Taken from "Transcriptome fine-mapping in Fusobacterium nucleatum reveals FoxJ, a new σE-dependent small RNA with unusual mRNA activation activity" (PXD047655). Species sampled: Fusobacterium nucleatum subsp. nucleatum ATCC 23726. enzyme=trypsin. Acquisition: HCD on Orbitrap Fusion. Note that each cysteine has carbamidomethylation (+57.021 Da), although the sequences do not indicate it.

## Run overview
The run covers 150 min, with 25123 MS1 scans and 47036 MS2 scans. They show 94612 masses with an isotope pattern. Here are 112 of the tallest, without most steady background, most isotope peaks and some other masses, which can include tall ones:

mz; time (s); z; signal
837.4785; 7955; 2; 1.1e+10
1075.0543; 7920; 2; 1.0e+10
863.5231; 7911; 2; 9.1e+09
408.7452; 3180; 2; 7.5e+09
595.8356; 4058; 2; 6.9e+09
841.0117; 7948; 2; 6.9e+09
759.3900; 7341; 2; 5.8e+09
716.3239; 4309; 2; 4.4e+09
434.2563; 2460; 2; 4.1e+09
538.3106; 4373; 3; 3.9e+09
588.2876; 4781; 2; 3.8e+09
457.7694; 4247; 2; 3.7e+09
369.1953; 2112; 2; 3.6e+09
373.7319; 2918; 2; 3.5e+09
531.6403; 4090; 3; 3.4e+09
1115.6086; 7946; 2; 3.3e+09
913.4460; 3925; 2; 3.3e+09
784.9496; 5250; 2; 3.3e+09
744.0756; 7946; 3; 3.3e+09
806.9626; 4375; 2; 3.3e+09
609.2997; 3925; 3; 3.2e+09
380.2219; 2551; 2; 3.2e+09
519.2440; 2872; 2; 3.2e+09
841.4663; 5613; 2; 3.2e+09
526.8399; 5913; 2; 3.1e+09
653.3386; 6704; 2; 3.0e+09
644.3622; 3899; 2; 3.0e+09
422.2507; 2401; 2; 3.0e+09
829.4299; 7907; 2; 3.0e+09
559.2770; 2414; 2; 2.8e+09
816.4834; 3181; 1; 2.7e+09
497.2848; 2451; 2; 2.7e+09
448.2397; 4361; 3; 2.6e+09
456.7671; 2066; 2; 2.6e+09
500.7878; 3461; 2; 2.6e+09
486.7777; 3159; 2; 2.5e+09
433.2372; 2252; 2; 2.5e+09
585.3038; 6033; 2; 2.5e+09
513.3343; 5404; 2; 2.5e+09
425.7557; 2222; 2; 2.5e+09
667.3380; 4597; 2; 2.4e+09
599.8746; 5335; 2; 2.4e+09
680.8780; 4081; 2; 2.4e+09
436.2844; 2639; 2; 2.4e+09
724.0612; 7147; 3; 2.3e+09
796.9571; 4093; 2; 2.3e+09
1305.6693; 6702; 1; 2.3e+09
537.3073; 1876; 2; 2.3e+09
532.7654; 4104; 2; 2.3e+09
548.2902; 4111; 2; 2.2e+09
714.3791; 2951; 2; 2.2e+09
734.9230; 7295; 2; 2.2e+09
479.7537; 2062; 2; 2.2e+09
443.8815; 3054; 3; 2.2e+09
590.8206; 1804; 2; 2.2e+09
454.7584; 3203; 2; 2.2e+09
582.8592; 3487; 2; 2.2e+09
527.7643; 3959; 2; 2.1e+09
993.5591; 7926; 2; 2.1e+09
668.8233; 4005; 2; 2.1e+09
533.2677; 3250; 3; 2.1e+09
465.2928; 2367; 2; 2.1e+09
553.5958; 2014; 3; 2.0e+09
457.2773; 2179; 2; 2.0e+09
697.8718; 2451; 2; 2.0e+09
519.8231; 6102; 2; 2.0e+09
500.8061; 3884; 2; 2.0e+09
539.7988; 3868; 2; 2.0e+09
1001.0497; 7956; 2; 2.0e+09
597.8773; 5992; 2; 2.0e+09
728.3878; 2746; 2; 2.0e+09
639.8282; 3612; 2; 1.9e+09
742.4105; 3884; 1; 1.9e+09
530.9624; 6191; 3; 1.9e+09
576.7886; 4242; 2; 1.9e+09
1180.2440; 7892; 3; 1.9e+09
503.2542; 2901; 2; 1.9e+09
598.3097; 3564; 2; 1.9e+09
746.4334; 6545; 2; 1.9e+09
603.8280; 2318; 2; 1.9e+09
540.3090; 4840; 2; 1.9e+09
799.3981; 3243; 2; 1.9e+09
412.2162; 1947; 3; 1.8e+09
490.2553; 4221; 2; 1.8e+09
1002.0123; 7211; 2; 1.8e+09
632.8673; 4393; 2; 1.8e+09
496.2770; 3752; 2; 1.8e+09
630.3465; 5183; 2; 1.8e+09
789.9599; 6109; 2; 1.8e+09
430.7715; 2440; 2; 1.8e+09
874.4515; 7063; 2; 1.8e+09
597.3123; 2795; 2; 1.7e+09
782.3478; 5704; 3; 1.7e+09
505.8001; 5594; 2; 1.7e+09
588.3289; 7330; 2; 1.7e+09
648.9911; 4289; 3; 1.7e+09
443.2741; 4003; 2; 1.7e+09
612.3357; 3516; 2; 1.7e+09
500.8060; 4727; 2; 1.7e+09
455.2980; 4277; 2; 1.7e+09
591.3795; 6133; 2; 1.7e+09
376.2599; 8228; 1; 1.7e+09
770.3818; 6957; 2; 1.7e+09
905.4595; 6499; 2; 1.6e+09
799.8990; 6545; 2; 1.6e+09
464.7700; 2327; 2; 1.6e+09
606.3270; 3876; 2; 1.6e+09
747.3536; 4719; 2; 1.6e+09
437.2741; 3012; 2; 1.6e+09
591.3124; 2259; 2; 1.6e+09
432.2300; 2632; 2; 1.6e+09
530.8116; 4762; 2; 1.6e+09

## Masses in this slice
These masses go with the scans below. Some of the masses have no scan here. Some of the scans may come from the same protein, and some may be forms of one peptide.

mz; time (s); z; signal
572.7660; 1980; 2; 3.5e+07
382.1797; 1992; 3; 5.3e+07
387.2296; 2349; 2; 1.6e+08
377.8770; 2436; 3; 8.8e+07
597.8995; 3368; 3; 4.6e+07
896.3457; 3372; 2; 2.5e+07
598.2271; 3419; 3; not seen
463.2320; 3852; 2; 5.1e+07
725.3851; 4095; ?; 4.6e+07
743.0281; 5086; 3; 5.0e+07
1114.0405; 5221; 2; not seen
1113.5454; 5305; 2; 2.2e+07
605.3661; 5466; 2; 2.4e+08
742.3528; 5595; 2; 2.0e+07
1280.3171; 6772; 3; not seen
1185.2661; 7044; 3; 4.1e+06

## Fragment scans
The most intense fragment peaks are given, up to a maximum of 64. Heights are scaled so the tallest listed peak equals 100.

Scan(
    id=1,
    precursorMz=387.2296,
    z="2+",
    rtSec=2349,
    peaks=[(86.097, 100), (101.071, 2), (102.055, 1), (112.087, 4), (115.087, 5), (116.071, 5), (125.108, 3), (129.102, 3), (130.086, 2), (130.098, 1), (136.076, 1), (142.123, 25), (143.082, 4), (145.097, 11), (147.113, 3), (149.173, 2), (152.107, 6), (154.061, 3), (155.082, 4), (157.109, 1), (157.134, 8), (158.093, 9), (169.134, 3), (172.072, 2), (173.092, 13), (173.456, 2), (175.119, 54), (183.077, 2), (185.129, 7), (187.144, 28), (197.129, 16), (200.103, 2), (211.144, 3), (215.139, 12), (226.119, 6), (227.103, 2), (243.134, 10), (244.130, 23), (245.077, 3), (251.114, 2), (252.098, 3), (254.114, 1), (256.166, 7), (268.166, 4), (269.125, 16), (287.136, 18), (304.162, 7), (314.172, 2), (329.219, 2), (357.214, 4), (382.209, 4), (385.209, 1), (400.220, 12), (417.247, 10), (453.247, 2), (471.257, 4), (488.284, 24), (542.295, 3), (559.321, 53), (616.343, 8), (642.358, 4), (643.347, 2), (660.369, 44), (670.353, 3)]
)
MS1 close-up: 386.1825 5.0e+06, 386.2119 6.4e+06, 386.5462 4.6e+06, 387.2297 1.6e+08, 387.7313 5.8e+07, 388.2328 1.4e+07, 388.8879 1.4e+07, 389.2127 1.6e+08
Identified fragments: y1 +R at 175.119; y2 +E at 304.162; y3 +L at 417.247; y4 +A at 488.284; y5 +A at 559.321; y6 +T at 660.369; b2 +IT at 215.139; b4 +AA at 357.214; y1-H2O at 157.109; y1-NH3 at 158.093; y2-NH3 at 287.136; y3-NH3 at 400.220; y4-NH3 at 471.257; y5-NH3 at 542.295; y6-H2O at 642.358; y6-NH3 at 643.347; b2-H2O at 197.129; b3-H2O at 268.166; a2 at 187.144; a4 at 329.219; internal AA-CO at 115.087; internal AA at 143.082; internal TA-CO at 145.097; internal TA-H2O at 155.082; internal AL-CO at 157.134; internal TA at 173.092; internal AL at 185.129; internal TAA-H2O at 226.119; internal LE at 243.134; internal TAA at 244.130; internal AAL at 256.166; internal ALE at 314.172; internal AALE at 385.209; imm(L/I) at 86.097; imm(E) at 102.055; imm(R-NH3) at 112.087
Suggested sequence: ITAALER
Estimated confidence: firm

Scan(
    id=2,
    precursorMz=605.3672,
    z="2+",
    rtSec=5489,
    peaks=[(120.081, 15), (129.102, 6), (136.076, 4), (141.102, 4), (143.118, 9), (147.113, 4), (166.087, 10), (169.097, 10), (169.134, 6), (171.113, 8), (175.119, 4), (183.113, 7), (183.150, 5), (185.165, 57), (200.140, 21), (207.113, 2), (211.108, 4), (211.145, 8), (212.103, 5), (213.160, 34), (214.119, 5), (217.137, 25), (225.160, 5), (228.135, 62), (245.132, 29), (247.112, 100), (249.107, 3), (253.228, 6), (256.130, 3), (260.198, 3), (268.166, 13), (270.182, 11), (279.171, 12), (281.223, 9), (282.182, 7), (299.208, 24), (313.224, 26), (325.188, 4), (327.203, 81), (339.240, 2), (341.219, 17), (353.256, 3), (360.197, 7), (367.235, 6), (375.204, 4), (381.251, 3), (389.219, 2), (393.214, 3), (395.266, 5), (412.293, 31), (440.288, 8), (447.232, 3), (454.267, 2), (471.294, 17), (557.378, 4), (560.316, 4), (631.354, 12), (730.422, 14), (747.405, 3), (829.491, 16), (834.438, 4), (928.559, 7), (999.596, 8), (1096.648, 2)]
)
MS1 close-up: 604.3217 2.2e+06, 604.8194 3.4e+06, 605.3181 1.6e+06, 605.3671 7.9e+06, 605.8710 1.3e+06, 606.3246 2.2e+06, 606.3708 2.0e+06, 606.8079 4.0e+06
Identified fragments: y1 +R at 175.119; y4 +GGA at 360.197; y5 +S at 447.232; y6 +I at 560.316; y7 +A at 631.354; y8 +V at 730.422; y9 +V at 829.491; y10 +V at 928.559; y11 +A at 999.596; y12 +P at 1096.648; b2 +IP at 211.145; b3 +A at 282.182; b4 +V at 381.251; a2 at 183.150; a4 at 353.256
Suggested sequence: IPAVVVAISGGAR
Estimated confidence: good

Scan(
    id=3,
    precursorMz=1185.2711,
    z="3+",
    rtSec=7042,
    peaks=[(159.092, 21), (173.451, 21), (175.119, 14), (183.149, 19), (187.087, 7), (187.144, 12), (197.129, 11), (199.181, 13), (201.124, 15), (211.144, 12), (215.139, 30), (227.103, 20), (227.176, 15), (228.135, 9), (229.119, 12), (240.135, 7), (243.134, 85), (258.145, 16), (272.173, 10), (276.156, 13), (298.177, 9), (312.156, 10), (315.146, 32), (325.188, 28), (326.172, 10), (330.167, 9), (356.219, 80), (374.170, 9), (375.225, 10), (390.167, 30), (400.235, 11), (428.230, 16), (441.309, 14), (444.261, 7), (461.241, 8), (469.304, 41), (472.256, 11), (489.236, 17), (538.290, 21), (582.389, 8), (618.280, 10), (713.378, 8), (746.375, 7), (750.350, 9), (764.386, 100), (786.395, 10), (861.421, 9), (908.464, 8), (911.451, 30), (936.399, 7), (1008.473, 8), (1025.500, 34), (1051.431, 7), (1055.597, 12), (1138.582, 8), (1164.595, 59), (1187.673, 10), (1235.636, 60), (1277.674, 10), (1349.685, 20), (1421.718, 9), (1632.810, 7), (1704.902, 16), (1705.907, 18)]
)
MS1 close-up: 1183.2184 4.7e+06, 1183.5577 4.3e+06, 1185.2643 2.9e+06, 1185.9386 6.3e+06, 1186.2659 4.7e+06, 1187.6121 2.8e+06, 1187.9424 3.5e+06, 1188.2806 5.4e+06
Identified fragments: y2 +EK at 276.156; y3 +V at 375.225; y4 +Y at 538.290; y6 +PE at 764.386; y7 +F at 911.451; y8 +N at 1025.500; y9 +I at 1138.582; y10 +P at 1235.636; y11 +N at 1349.685; b2 +IE at 243.134; b3 +L at 356.219; b4 +L at 469.304; b5 +I at 582.389; b14 at 1632.810; y2-H2O at 258.145; y6-H2O at 746.375; y8-NH3 at 1008.473; a2 at 215.139; a4 at 441.309; internal PI-CO at 183.149; internal LL-CO at 199.181; internal VT at 201.124; internal PI at 211.144; internal PE at 227.103; internal LL at 227.176; internal IN at 228.135; internal ID at 229.119; internal NPI at 325.188; internal FPE at 374.170; internal PEY at 390.167; internal PINF at 472.256; internal PEYV at 489.236; internal PEYVE at 618.280
Suggested sequence: IELLIDEGTFKEEDVTLTSANPINFPEYVEK
Estimated confidence: good

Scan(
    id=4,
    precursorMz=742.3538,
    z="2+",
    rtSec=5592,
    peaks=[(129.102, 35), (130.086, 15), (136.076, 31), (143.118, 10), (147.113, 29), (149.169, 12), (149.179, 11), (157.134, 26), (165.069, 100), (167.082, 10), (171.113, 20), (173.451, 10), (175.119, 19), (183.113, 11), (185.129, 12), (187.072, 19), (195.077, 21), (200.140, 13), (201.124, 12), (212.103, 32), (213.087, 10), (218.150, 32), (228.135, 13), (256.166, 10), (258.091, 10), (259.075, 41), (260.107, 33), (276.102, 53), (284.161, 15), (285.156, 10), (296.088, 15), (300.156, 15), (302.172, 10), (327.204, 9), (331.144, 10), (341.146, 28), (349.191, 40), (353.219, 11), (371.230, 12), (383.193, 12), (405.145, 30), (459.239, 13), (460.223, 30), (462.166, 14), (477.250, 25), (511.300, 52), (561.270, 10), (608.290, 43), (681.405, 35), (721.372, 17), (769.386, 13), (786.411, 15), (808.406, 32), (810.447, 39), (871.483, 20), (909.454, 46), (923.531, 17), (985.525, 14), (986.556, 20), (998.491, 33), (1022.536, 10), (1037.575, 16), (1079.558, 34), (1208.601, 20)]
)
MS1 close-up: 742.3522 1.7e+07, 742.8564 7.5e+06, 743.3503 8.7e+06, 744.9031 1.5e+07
Identified fragments: y1 +K at 147.113; y2 +A at 218.150; y3 +M at 349.191; y4 +Q at 477.250; y5 +M at 608.290; y6 +L at 721.372; y7 +S at 808.406; y8 +T at 909.454; y9 +L at 1022.536; y10 +G at 1079.558; y11 +E at 1208.601; b2 +M[+15.9949]Q at 276.102; b3 +E at 405.145; b4 +G at 462.166; y1-H2O at 129.102; y1-NH3 at 130.086; y2-H2O at 200.140; y2-NH3 at 201.124; y4-H2O at 459.239; y4-NH3 at 460.223; b2-CH4SO at 212.103; b2-H2O at 258.091; b2-NH3 at 259.075; b3-CH4SO at 341.146; internal LTS-H2O at 284.161; internal LTS at 302.172; internal QMA at 331.144
Suggested sequence: M[+15.9949]QEGLTSLMQMAK
Estimated confidence: firm
Probably co-isolated: LGEFNLEGIPAAPR (2+), giving b2 at 171.113; y1 at 175.119; b3 at 300.156; y5 at 511.300; b5 at 561.270; y7 at 681.405; y8 at 810.447; y9 at 923.531; y10 at 1037.575

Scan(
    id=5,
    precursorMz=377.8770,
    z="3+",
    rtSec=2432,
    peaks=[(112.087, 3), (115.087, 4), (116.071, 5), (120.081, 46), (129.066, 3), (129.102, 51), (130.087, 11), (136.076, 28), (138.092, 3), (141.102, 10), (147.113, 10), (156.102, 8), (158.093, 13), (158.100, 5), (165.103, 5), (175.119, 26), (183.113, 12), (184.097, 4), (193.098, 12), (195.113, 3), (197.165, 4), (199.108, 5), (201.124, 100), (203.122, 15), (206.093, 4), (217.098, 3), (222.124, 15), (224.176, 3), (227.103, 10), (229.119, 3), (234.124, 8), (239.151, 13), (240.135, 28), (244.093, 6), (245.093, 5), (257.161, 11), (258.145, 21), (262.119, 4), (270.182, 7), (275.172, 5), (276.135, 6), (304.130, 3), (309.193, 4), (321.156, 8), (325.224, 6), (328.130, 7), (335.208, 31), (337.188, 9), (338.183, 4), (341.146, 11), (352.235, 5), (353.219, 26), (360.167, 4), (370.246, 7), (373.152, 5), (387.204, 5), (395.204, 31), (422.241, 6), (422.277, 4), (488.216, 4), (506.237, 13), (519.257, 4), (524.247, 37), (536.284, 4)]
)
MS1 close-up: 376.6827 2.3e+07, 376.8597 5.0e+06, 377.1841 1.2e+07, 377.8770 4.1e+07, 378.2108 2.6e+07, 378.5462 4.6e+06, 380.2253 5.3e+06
Identified fragments: y1 +K at 147.113; y2 +Q at 275.172; y2^2 at 138.092; y3 +F at 422.241; y4 +N at 536.284; b2 +QK at 257.161; b3 +L at 370.246; y1-H2O at 129.102; y1-NH3 at 130.087; y2-NH3 at 258.145; y4-NH3 at 519.257; b2-H2O at 239.151; b2-NH3 at 240.135; b2-H2O^2 at 120.081; b3-H2O at 352.235; b3-NH3 at 353.219; internal PEN at 341.146; internal PENF at 488.216
Suggested sequence: QKLPENFQK
Estimated confidence: firm

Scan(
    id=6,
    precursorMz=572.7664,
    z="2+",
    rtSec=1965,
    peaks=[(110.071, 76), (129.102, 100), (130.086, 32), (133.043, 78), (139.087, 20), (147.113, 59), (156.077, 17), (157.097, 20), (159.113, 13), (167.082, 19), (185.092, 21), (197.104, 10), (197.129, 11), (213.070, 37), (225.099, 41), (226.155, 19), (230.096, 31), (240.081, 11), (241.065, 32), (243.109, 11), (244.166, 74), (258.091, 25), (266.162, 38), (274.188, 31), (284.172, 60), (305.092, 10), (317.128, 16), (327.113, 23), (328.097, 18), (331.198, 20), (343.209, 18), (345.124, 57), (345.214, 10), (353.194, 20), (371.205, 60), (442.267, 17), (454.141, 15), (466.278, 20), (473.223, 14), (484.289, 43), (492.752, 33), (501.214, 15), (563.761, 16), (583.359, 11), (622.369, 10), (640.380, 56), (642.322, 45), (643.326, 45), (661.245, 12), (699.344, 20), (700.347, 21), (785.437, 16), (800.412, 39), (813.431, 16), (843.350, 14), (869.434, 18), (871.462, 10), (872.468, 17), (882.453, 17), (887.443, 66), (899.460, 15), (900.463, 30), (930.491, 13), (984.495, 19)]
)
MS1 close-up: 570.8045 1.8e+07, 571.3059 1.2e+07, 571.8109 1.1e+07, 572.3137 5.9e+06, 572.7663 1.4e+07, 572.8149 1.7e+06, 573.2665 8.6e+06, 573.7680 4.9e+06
Identified fragments: y1 +K at 147.113; y2 +H at 284.172; y3 +S at 371.205; y4 +L at 484.289; y5 +V at 583.359; y6 +G at 640.380; y7 +C at 800.412; y8 +S at 887.443; y9 +P at 984.495; y9^2 at 492.752; b2 +CP at 258.091; b3 +S at 345.124; b6 +CGV at 661.245; y1-H2O at 129.102; y1-NH3 at 130.086; y2-H2O at 266.162; y3-H2O at 353.194; y4-H2O at 466.278; y6-H2O at 622.369; y8-H2O at 869.434; b2-H2O at 240.081; b3-H2O at 327.113; b8-H2O at 843.350; a1 at 133.043; a2 at 230.096; a3 at 317.128; p-H2O^2 at 563.761; internal GV at 157.097; internal PS-H2O at 167.082; internal PS at 185.092; internal SH-CO at 197.104; internal SH at 225.099; internal SCG at 305.092; internal PSCGV at 501.214; imm(H) at 110.071
Suggested sequence: CPSCGVLSHK
Estimated confidence: firm

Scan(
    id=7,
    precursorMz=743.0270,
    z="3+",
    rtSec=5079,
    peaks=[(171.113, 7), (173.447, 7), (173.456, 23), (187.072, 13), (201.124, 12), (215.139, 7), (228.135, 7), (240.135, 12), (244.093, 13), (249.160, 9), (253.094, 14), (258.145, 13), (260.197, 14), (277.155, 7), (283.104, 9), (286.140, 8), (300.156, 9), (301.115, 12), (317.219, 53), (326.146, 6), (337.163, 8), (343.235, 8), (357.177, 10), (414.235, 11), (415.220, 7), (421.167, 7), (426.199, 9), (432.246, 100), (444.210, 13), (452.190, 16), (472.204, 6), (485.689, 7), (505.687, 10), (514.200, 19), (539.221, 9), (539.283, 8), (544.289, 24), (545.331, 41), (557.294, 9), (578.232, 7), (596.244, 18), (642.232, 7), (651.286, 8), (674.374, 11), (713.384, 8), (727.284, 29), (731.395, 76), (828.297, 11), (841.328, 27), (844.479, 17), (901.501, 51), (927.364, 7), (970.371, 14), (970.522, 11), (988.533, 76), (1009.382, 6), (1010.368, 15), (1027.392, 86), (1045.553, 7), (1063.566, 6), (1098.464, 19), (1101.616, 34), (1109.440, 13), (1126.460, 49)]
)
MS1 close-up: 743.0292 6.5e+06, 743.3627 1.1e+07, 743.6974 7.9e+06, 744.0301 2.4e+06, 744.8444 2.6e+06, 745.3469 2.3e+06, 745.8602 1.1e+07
Identified fragments: y2 +LK at 260.197; y3 +G at 317.219; y4 +N[+0.9840] at 432.246; y5 +I at 545.331; y6 +E at 674.374; y7 +G at 731.395; y8 +L at 844.479; y9 +G at 901.501; y10 +S at 988.533; y11 +I at 1101.616; b3 +AQH at 337.163; b4 +D at 452.190; b5 +S at 539.221; b6 +G at 596.244; b7 +M at 727.284; b8 +N at 841.328; b8^2 at 421.167; b9 +E at 970.371; b9^2 at 485.689; b10 +G at 1027.392; b10^2 at 514.200; b11 +V at 1126.460; y4-H2O at 414.235; y4-NH3 at 415.220; y7-H2O at 713.384; y10-H2O at 970.522; b6-H2O at 578.232; b10-H2O at 1009.382; b10-NH3 at 1010.368; b10-NH3^2 at 505.687; b11-NH3 at 1109.440; a11 at 1098.464; internal GL at 171.113; internal EG at 187.072; internal IS at 201.124; internal GLG at 228.135; internal ISG-H2O at 240.135; internal NE at 244.093; internal HD at 253.094; internal ISG at 258.145; internal NEG-H2O at 283.104; internal EGV at 286.140; internal LGE at 300.156; internal NEG at 301.115; internal GLGE at 357.177
Suggested sequence: AQHDSGMNEGVISGLGEIN[+0.9840]GLK
Estimated confidence: tentative
Alternatives: AQHDSGMNEGVISGIGEIN[+0.9840]GLK [speculative]; AQHDSGMNEGVISGIGELN[+0.9840]GIK [speculative]
Mass alone cannot separate the I and L versions.

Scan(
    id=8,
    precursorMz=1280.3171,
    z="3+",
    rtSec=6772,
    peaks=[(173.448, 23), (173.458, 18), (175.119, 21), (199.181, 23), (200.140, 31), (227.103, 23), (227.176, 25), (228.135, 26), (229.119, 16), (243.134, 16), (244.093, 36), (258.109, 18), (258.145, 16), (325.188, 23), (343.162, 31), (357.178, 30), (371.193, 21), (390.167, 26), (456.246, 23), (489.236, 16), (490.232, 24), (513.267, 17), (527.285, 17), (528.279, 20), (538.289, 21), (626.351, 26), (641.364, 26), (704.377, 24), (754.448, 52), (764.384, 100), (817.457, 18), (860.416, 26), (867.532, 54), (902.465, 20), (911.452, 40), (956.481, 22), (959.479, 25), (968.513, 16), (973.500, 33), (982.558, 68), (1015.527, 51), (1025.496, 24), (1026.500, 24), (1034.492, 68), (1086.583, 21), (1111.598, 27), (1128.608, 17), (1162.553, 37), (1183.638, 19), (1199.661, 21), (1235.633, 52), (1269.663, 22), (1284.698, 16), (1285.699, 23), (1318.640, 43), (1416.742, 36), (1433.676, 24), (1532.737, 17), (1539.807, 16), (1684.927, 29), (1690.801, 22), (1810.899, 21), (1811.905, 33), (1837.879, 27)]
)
Against scan 3, this peptide measures about 285.14 Da heavier. Recurring here: that scan's y4, y6, y7, y8 and y10. Moved by the same mass: scan 3's b2 to 528.279 (b4 here), b3 to 641.364 (b5 here), b4 to 754.448 (b6 here), b5 to 867.532 (b7 here).
Identified fragments: y4 at 538.289; y6 +PE at 764.384; y7 +F at 911.452; y8 +N at 1025.496; y10 +PI at 1235.633; b4 at 528.279; b5 +L at 641.364; b6 +L at 754.448; b7 +I at 867.532; b8 +D at 982.558; b9 +E at 1111.598; b11 +GT at 1269.663; b12 +F at 1416.742; b16^2 at 959.479; y2-H2O at 258.145; internal NPI at 325.188; internal PEY at 390.167; internal PEYV at 489.236; y8 iso1 at 1026.500
Suggested sequence: ERIELLIDEGTFKEEDVTLTSANPINFPEYVEK
Estimated confidence: good

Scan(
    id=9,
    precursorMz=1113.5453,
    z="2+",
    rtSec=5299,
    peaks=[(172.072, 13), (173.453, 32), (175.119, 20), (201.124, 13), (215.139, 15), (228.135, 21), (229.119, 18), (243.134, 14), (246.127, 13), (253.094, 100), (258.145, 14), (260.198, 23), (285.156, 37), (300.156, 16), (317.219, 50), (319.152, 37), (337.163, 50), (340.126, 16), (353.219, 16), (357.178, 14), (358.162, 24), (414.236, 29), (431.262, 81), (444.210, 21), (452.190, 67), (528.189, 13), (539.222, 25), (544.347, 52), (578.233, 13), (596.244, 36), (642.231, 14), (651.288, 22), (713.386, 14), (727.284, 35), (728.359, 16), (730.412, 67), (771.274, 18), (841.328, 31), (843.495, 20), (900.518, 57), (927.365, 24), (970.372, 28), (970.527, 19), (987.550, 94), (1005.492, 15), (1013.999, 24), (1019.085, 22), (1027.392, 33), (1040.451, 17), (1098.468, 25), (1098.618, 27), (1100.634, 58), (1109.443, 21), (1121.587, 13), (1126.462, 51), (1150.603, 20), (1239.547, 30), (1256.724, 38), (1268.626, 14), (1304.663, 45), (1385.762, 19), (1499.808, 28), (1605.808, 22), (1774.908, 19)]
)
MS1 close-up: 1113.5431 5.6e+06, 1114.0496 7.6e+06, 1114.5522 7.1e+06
Identified fragments: y2 +LK at 260.198; y3 +G at 317.219; y4 +N at 431.262; y5 +I at 544.347; y7 +GE at 730.412; y8 +L at 843.495; y9 +G at 900.518; y10 +S at 987.550; y11 +I at 1100.634; y13 +GV at 1256.724; y14 +E at 1385.762; y15 +N at 1499.808; y18 +SGM at 1774.908; y20^2 +HD at 1013.999; b3 +AQH at 337.163; b4 +D at 452.190; b5 +S at 539.222; b6 +G at 596.244; b7 +M at 727.284; b8 +N at 841.328; b9 +E at 970.372; b10 +G at 1027.392; b11 +V at 1126.462; b12 +I at 1239.547; y4-NH3 at 414.236; y7-NH3 at 713.386; y10-NH3 at 970.527; y20-NH3^2 at 1005.492; b3-H2O at 319.152; b6-H2O at 578.233; b11-NH3 at 1109.443; a11 at 1098.468; internal NG at 172.072; internal IS at 201.124; internal EI-CO at 215.139; internal IN at 228.135; internal EI at 243.134; internal HD at 253.094; internal ISG at 258.145; internal ING at 285.156; internal LGE at 300.156; internal HDS at 340.126; internal EIN at 357.178
Suggested sequence: AQHDSGMNEGVISGLGEINGLK
Estimated confidence: speculative
Alternatives: AQHDSGMNEGVISGIGELNGIK [speculative]; AQHDSGMNEGVISGIGEINGLK [speculative]
Mass alone cannot separate the I and L versions.

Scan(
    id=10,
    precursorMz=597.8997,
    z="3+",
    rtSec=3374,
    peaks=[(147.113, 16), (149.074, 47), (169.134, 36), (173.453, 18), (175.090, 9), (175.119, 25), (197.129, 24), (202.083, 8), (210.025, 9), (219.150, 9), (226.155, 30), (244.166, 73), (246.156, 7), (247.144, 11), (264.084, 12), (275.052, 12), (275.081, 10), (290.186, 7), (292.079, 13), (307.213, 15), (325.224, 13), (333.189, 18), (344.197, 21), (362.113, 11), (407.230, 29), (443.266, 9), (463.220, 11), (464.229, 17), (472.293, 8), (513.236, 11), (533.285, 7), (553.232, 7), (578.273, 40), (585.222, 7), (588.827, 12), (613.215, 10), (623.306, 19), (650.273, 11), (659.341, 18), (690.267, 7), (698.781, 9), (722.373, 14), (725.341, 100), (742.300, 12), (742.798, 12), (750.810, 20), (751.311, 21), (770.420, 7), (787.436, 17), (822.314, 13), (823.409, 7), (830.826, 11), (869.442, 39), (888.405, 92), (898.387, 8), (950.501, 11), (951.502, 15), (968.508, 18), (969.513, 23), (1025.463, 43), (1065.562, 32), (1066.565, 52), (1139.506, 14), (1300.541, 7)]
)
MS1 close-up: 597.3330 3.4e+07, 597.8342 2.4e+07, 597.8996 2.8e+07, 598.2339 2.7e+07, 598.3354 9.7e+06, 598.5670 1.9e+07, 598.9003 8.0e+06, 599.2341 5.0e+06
Identified fragments: y1 +R at 175.119; y2 +A at 246.156; y3 +S at 333.189; y4 +M at 464.229; y5 +N at 578.273; y6 +F at 725.341; y7 +Y at 888.405; y8 +H at 1025.463; y8^2 at 513.236; y9 +N at 1139.506; y10^2 +C at 650.273; y12^2 +SN at 750.810; y13^2 +C at 830.826; b2 +MC at 292.079; y11-NH3^2 at 698.781; y12-NH3^2 at 742.300; y13-NH3^2 at 822.314; a2 at 264.084; internal CSN at 362.113; y12-NH3^2 iso1 at 742.798; y12^2 iso1 at 751.311
Suggested sequence: MCSNCNHYFNMSAR
Estimated confidence: firm

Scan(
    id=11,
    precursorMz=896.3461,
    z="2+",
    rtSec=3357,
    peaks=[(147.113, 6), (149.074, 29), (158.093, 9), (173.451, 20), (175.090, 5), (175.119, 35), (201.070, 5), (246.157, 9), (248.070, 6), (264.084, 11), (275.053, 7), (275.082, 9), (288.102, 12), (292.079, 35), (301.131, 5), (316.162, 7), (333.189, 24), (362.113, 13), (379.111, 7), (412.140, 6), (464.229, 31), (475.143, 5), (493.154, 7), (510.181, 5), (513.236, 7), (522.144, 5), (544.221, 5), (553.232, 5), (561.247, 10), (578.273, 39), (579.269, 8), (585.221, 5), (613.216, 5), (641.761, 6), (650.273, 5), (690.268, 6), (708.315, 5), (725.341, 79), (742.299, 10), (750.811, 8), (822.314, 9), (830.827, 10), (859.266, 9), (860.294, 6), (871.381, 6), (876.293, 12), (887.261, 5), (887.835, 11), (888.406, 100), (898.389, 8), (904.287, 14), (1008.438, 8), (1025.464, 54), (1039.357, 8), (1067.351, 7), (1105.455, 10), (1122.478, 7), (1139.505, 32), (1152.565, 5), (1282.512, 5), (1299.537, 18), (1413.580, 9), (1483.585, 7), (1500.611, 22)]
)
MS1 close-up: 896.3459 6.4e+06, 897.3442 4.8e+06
Same neutral mass as scan 10, in a different charge state and at about the same time. Shared peaks include scan 10's y6, y7, y8, y8^2, y9, y10^2, y12^2 and y13^2.
Identified fragments: y1 +R at 175.119; y2 +A at 246.157; y3 +S at 333.189; y4 +M at 464.229; y5 +N at 578.273; y6 +F at 725.341; y7 +Y at 888.406; y8 +H at 1025.464; y8^2 at 513.236; y9 +N at 1139.505; y10 +C at 1299.537; y10^2 at 650.273; y11 +N at 1413.580; y12 +S at 1500.611; y12^2 at 750.811; y13^2 +C at 830.827; b2 +MC at 292.079; b3 +S at 379.111; b4 +N at 493.154; b7 +CNH at 904.287; b8 +Y at 1067.351; y1-NH3 at 158.093; y3-NH3 at 316.162; y5-NH3 at 561.247; y6-NH3 at 708.315; y7-NH3 at 871.381; y8-NH3 at 1008.438; y9-NH3 at 1122.478; y10-NH3 at 1282.512; y10-NH3^2 at 641.761; y12-NH3 at 1483.585; y12-NH3^2 at 742.299; y13-NH3^2 at 822.314; b4-H2O at 475.143; b7-NH3 at 887.261; a2 at 264.084; a7 at 876.293; a8 at 1039.357; p-NH3^2 at 887.835; internal CS at 248.070; internal NC at 275.082; internal HY at 301.131; internal CSN at 362.113; internal CNH at 412.140; internal CSNC at 522.144
Suggested sequence: MCSNCNHYFNMSAR
Estimated confidence: firm

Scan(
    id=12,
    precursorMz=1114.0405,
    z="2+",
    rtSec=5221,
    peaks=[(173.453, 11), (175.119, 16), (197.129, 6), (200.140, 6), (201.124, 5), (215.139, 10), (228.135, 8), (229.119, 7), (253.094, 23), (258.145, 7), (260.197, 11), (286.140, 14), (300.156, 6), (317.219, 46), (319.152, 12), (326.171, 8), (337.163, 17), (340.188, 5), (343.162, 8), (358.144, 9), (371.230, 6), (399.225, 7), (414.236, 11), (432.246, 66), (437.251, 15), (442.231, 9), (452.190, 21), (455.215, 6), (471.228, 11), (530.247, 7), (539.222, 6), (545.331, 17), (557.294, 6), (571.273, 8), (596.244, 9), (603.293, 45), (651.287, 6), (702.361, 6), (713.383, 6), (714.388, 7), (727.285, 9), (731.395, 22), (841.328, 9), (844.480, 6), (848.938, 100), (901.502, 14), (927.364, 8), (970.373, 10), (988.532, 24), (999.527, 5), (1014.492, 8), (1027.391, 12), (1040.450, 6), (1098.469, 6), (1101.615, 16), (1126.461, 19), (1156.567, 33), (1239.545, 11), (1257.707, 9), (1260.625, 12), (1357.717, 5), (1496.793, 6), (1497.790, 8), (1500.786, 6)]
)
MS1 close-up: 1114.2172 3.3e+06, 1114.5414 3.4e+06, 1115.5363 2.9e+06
Identified fragments: y2 +LK at 260.197; y3 +G at 317.219; y4 +N[+0.9840] at 432.246; y5 +I at 545.331; y7 +GE at 731.395; y8 +L at 844.480; y9 +G at 901.502; y10 +S at 988.532; y11 +I at 1101.615; y13 +GV at 1257.707; y15 +NE at 1500.786; y20^2 at 1014.492; b3 +AQH at 337.163; b4 +D at 452.190; b5 +S at 539.222; b6 +G at 596.244; b7 +M at 727.285; b8 +N at 841.328; b9 +E at 970.373; b10 +G at 1027.391; b11 +V at 1126.461; b12 +I at 1239.545; y4-H2O at 414.236; y7-H2O at 713.383; b3-H2O at 319.152; a11 at 1098.469; internal IS at 201.124; internal GLG at 228.135; internal IN[+0.9840] at 229.119; internal HD at 253.094; internal ISG at 258.145; internal EGV at 286.140; internal LGE at 300.156; internal ISGL at 371.230; internal EGVI at 399.225
Suggested sequence: AQHDSGMNEGVISGLGEIN[+0.9840]GLK
Estimated confidence: tentative
Alternatives: AQHDSGMNEGVISGIGEIN[+0.9840]GLK [speculative]; AQHDSGMNEGVISGIGELN[+0.9840]GIK [speculative]
Mass alone cannot separate the I and L versions.

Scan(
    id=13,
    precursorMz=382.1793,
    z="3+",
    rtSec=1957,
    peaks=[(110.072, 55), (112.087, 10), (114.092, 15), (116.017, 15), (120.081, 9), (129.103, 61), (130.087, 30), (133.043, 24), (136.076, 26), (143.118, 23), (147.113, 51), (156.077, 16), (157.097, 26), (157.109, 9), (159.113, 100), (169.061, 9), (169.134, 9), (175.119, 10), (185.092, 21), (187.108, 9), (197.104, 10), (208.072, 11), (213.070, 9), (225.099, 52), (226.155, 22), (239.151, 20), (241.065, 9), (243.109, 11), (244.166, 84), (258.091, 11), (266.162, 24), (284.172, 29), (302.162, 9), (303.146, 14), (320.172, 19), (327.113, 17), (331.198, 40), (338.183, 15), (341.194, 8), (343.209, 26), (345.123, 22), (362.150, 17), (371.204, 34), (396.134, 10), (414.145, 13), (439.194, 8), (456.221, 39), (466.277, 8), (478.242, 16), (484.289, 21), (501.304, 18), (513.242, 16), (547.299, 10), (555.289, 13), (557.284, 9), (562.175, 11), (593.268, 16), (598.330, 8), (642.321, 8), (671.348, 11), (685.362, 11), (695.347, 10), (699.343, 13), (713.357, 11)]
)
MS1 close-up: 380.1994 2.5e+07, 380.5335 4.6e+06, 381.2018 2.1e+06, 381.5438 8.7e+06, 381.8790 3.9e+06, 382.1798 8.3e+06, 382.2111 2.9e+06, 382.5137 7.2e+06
Same neutral mass as scan 6, in a different charge state and at about the same time. Shared peaks include scan 6's b2, b3, y1, y2, y3 and y4.
Identified fragments: y1 +K at 147.113; y2 +H at 284.172; y3 +S at 371.204; y4 +L at 484.289; b2 +CP at 258.091; b3 +S at 345.123; b5 +CG at 562.175; y1-H2O at 129.103; y1-NH3 at 130.087; y2-H2O at 266.162; y4-H2O at 466.277; b3-H2O at 327.113; a1 at 133.043; internal LSH-H2O at 320.172; internal LSH at 338.183; imm(H) at 110.072
Suggested sequence: CPSCGVLSHK
Estimated confidence: firm

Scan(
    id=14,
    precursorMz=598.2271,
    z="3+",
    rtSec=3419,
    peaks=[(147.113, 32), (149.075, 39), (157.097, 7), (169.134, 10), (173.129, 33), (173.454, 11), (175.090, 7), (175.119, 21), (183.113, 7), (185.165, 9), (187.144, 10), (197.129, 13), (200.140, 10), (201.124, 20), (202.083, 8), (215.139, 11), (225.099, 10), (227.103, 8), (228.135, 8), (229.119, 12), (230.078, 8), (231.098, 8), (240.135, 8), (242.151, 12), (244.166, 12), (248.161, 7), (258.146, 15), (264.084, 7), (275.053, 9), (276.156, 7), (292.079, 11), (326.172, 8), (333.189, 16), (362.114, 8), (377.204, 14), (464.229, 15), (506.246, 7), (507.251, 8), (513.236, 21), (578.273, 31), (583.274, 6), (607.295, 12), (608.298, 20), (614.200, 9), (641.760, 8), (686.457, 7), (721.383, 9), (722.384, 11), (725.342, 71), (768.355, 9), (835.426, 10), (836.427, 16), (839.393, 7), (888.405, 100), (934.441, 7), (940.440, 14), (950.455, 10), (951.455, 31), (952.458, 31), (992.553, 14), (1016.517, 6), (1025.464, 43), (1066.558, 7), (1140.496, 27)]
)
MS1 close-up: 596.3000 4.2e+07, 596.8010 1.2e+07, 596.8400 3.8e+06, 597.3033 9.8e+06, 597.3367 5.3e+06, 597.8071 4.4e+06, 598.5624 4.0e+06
Compared with scan 11, the neutral mass is about 0.98 Da heavier. The peaks in common include that scan's y1, y3, y4, y5, y6, y7, y8 and y8^2. Shifted by that mass: scan 11's y9 to 1140.496.
Identified fragments: y1 +R at 175.119; y3 +SA at 333.189; y4 +M at 464.229; y5 +N at 578.273; y6 +F at 725.342; y7 +Y at 888.405; y8 +H at 1025.464; y8^2 at 513.236; y9 +N[+0.9840] at 1140.496; b2 +MC at 292.079; y10-H2O^2 at 641.760; a2 at 264.084; internal CSN at 362.114
Suggested sequence: MCSNCN[+0.9840]HYFNMSAR
Estimated confidence: good
Alternatives: MCSN[+0.9840]CNHYFNMSAR [speculative]
The peaks do not settle the modification site.

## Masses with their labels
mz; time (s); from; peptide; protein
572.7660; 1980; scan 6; CPSCGVLSHK; accD
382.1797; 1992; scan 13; CPSCGVLSHK; accD
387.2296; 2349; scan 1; ITAALER; accD
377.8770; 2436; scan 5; QKLPENFQK; accD
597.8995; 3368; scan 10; MCSNCNHYFNMSAR; accD
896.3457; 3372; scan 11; MCSNCNHYFNMSAR; accD
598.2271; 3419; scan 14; MCSNCN[+0.9840]HYFNMSAR (site uncertain); accD
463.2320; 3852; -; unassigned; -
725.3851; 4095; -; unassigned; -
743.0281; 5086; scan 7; AQHDSGMNEGVISGLGEIN[+0.9840]GLK (I or L uncertain); accD
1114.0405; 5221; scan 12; AQHDSGMNEGVISGLGEIN[+0.9840]GLK (I or L uncertain); accD
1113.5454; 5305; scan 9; AQHDSGMNEGVISGLGEINGLK (I or L uncertain); accD
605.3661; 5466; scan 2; IPAVVVAISGGAR; accD
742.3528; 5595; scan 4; M[+15.9949]QEGLTSLMQMAK; accD
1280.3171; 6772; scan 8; ERIELLIDEGTFKEEDVTLTSANPINFPEYVEK; accD
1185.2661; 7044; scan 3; IELLIDEGTFKEEDVTLTSANPINFPEYVEK; accD

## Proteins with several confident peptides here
- Scans 1, 2, 3, 4, 5, 6, 7, 8, 9, 10, 11, 12, 13 and 14: 9 peptides of Acetyl-coenzyme A carboxylase carboxyl transferase subunit beta (accD, Q8RGA0). These scans cover residues 56-65, 74-120, 124-145, 168-174, 180-205 and 265-273 of its 304 residues.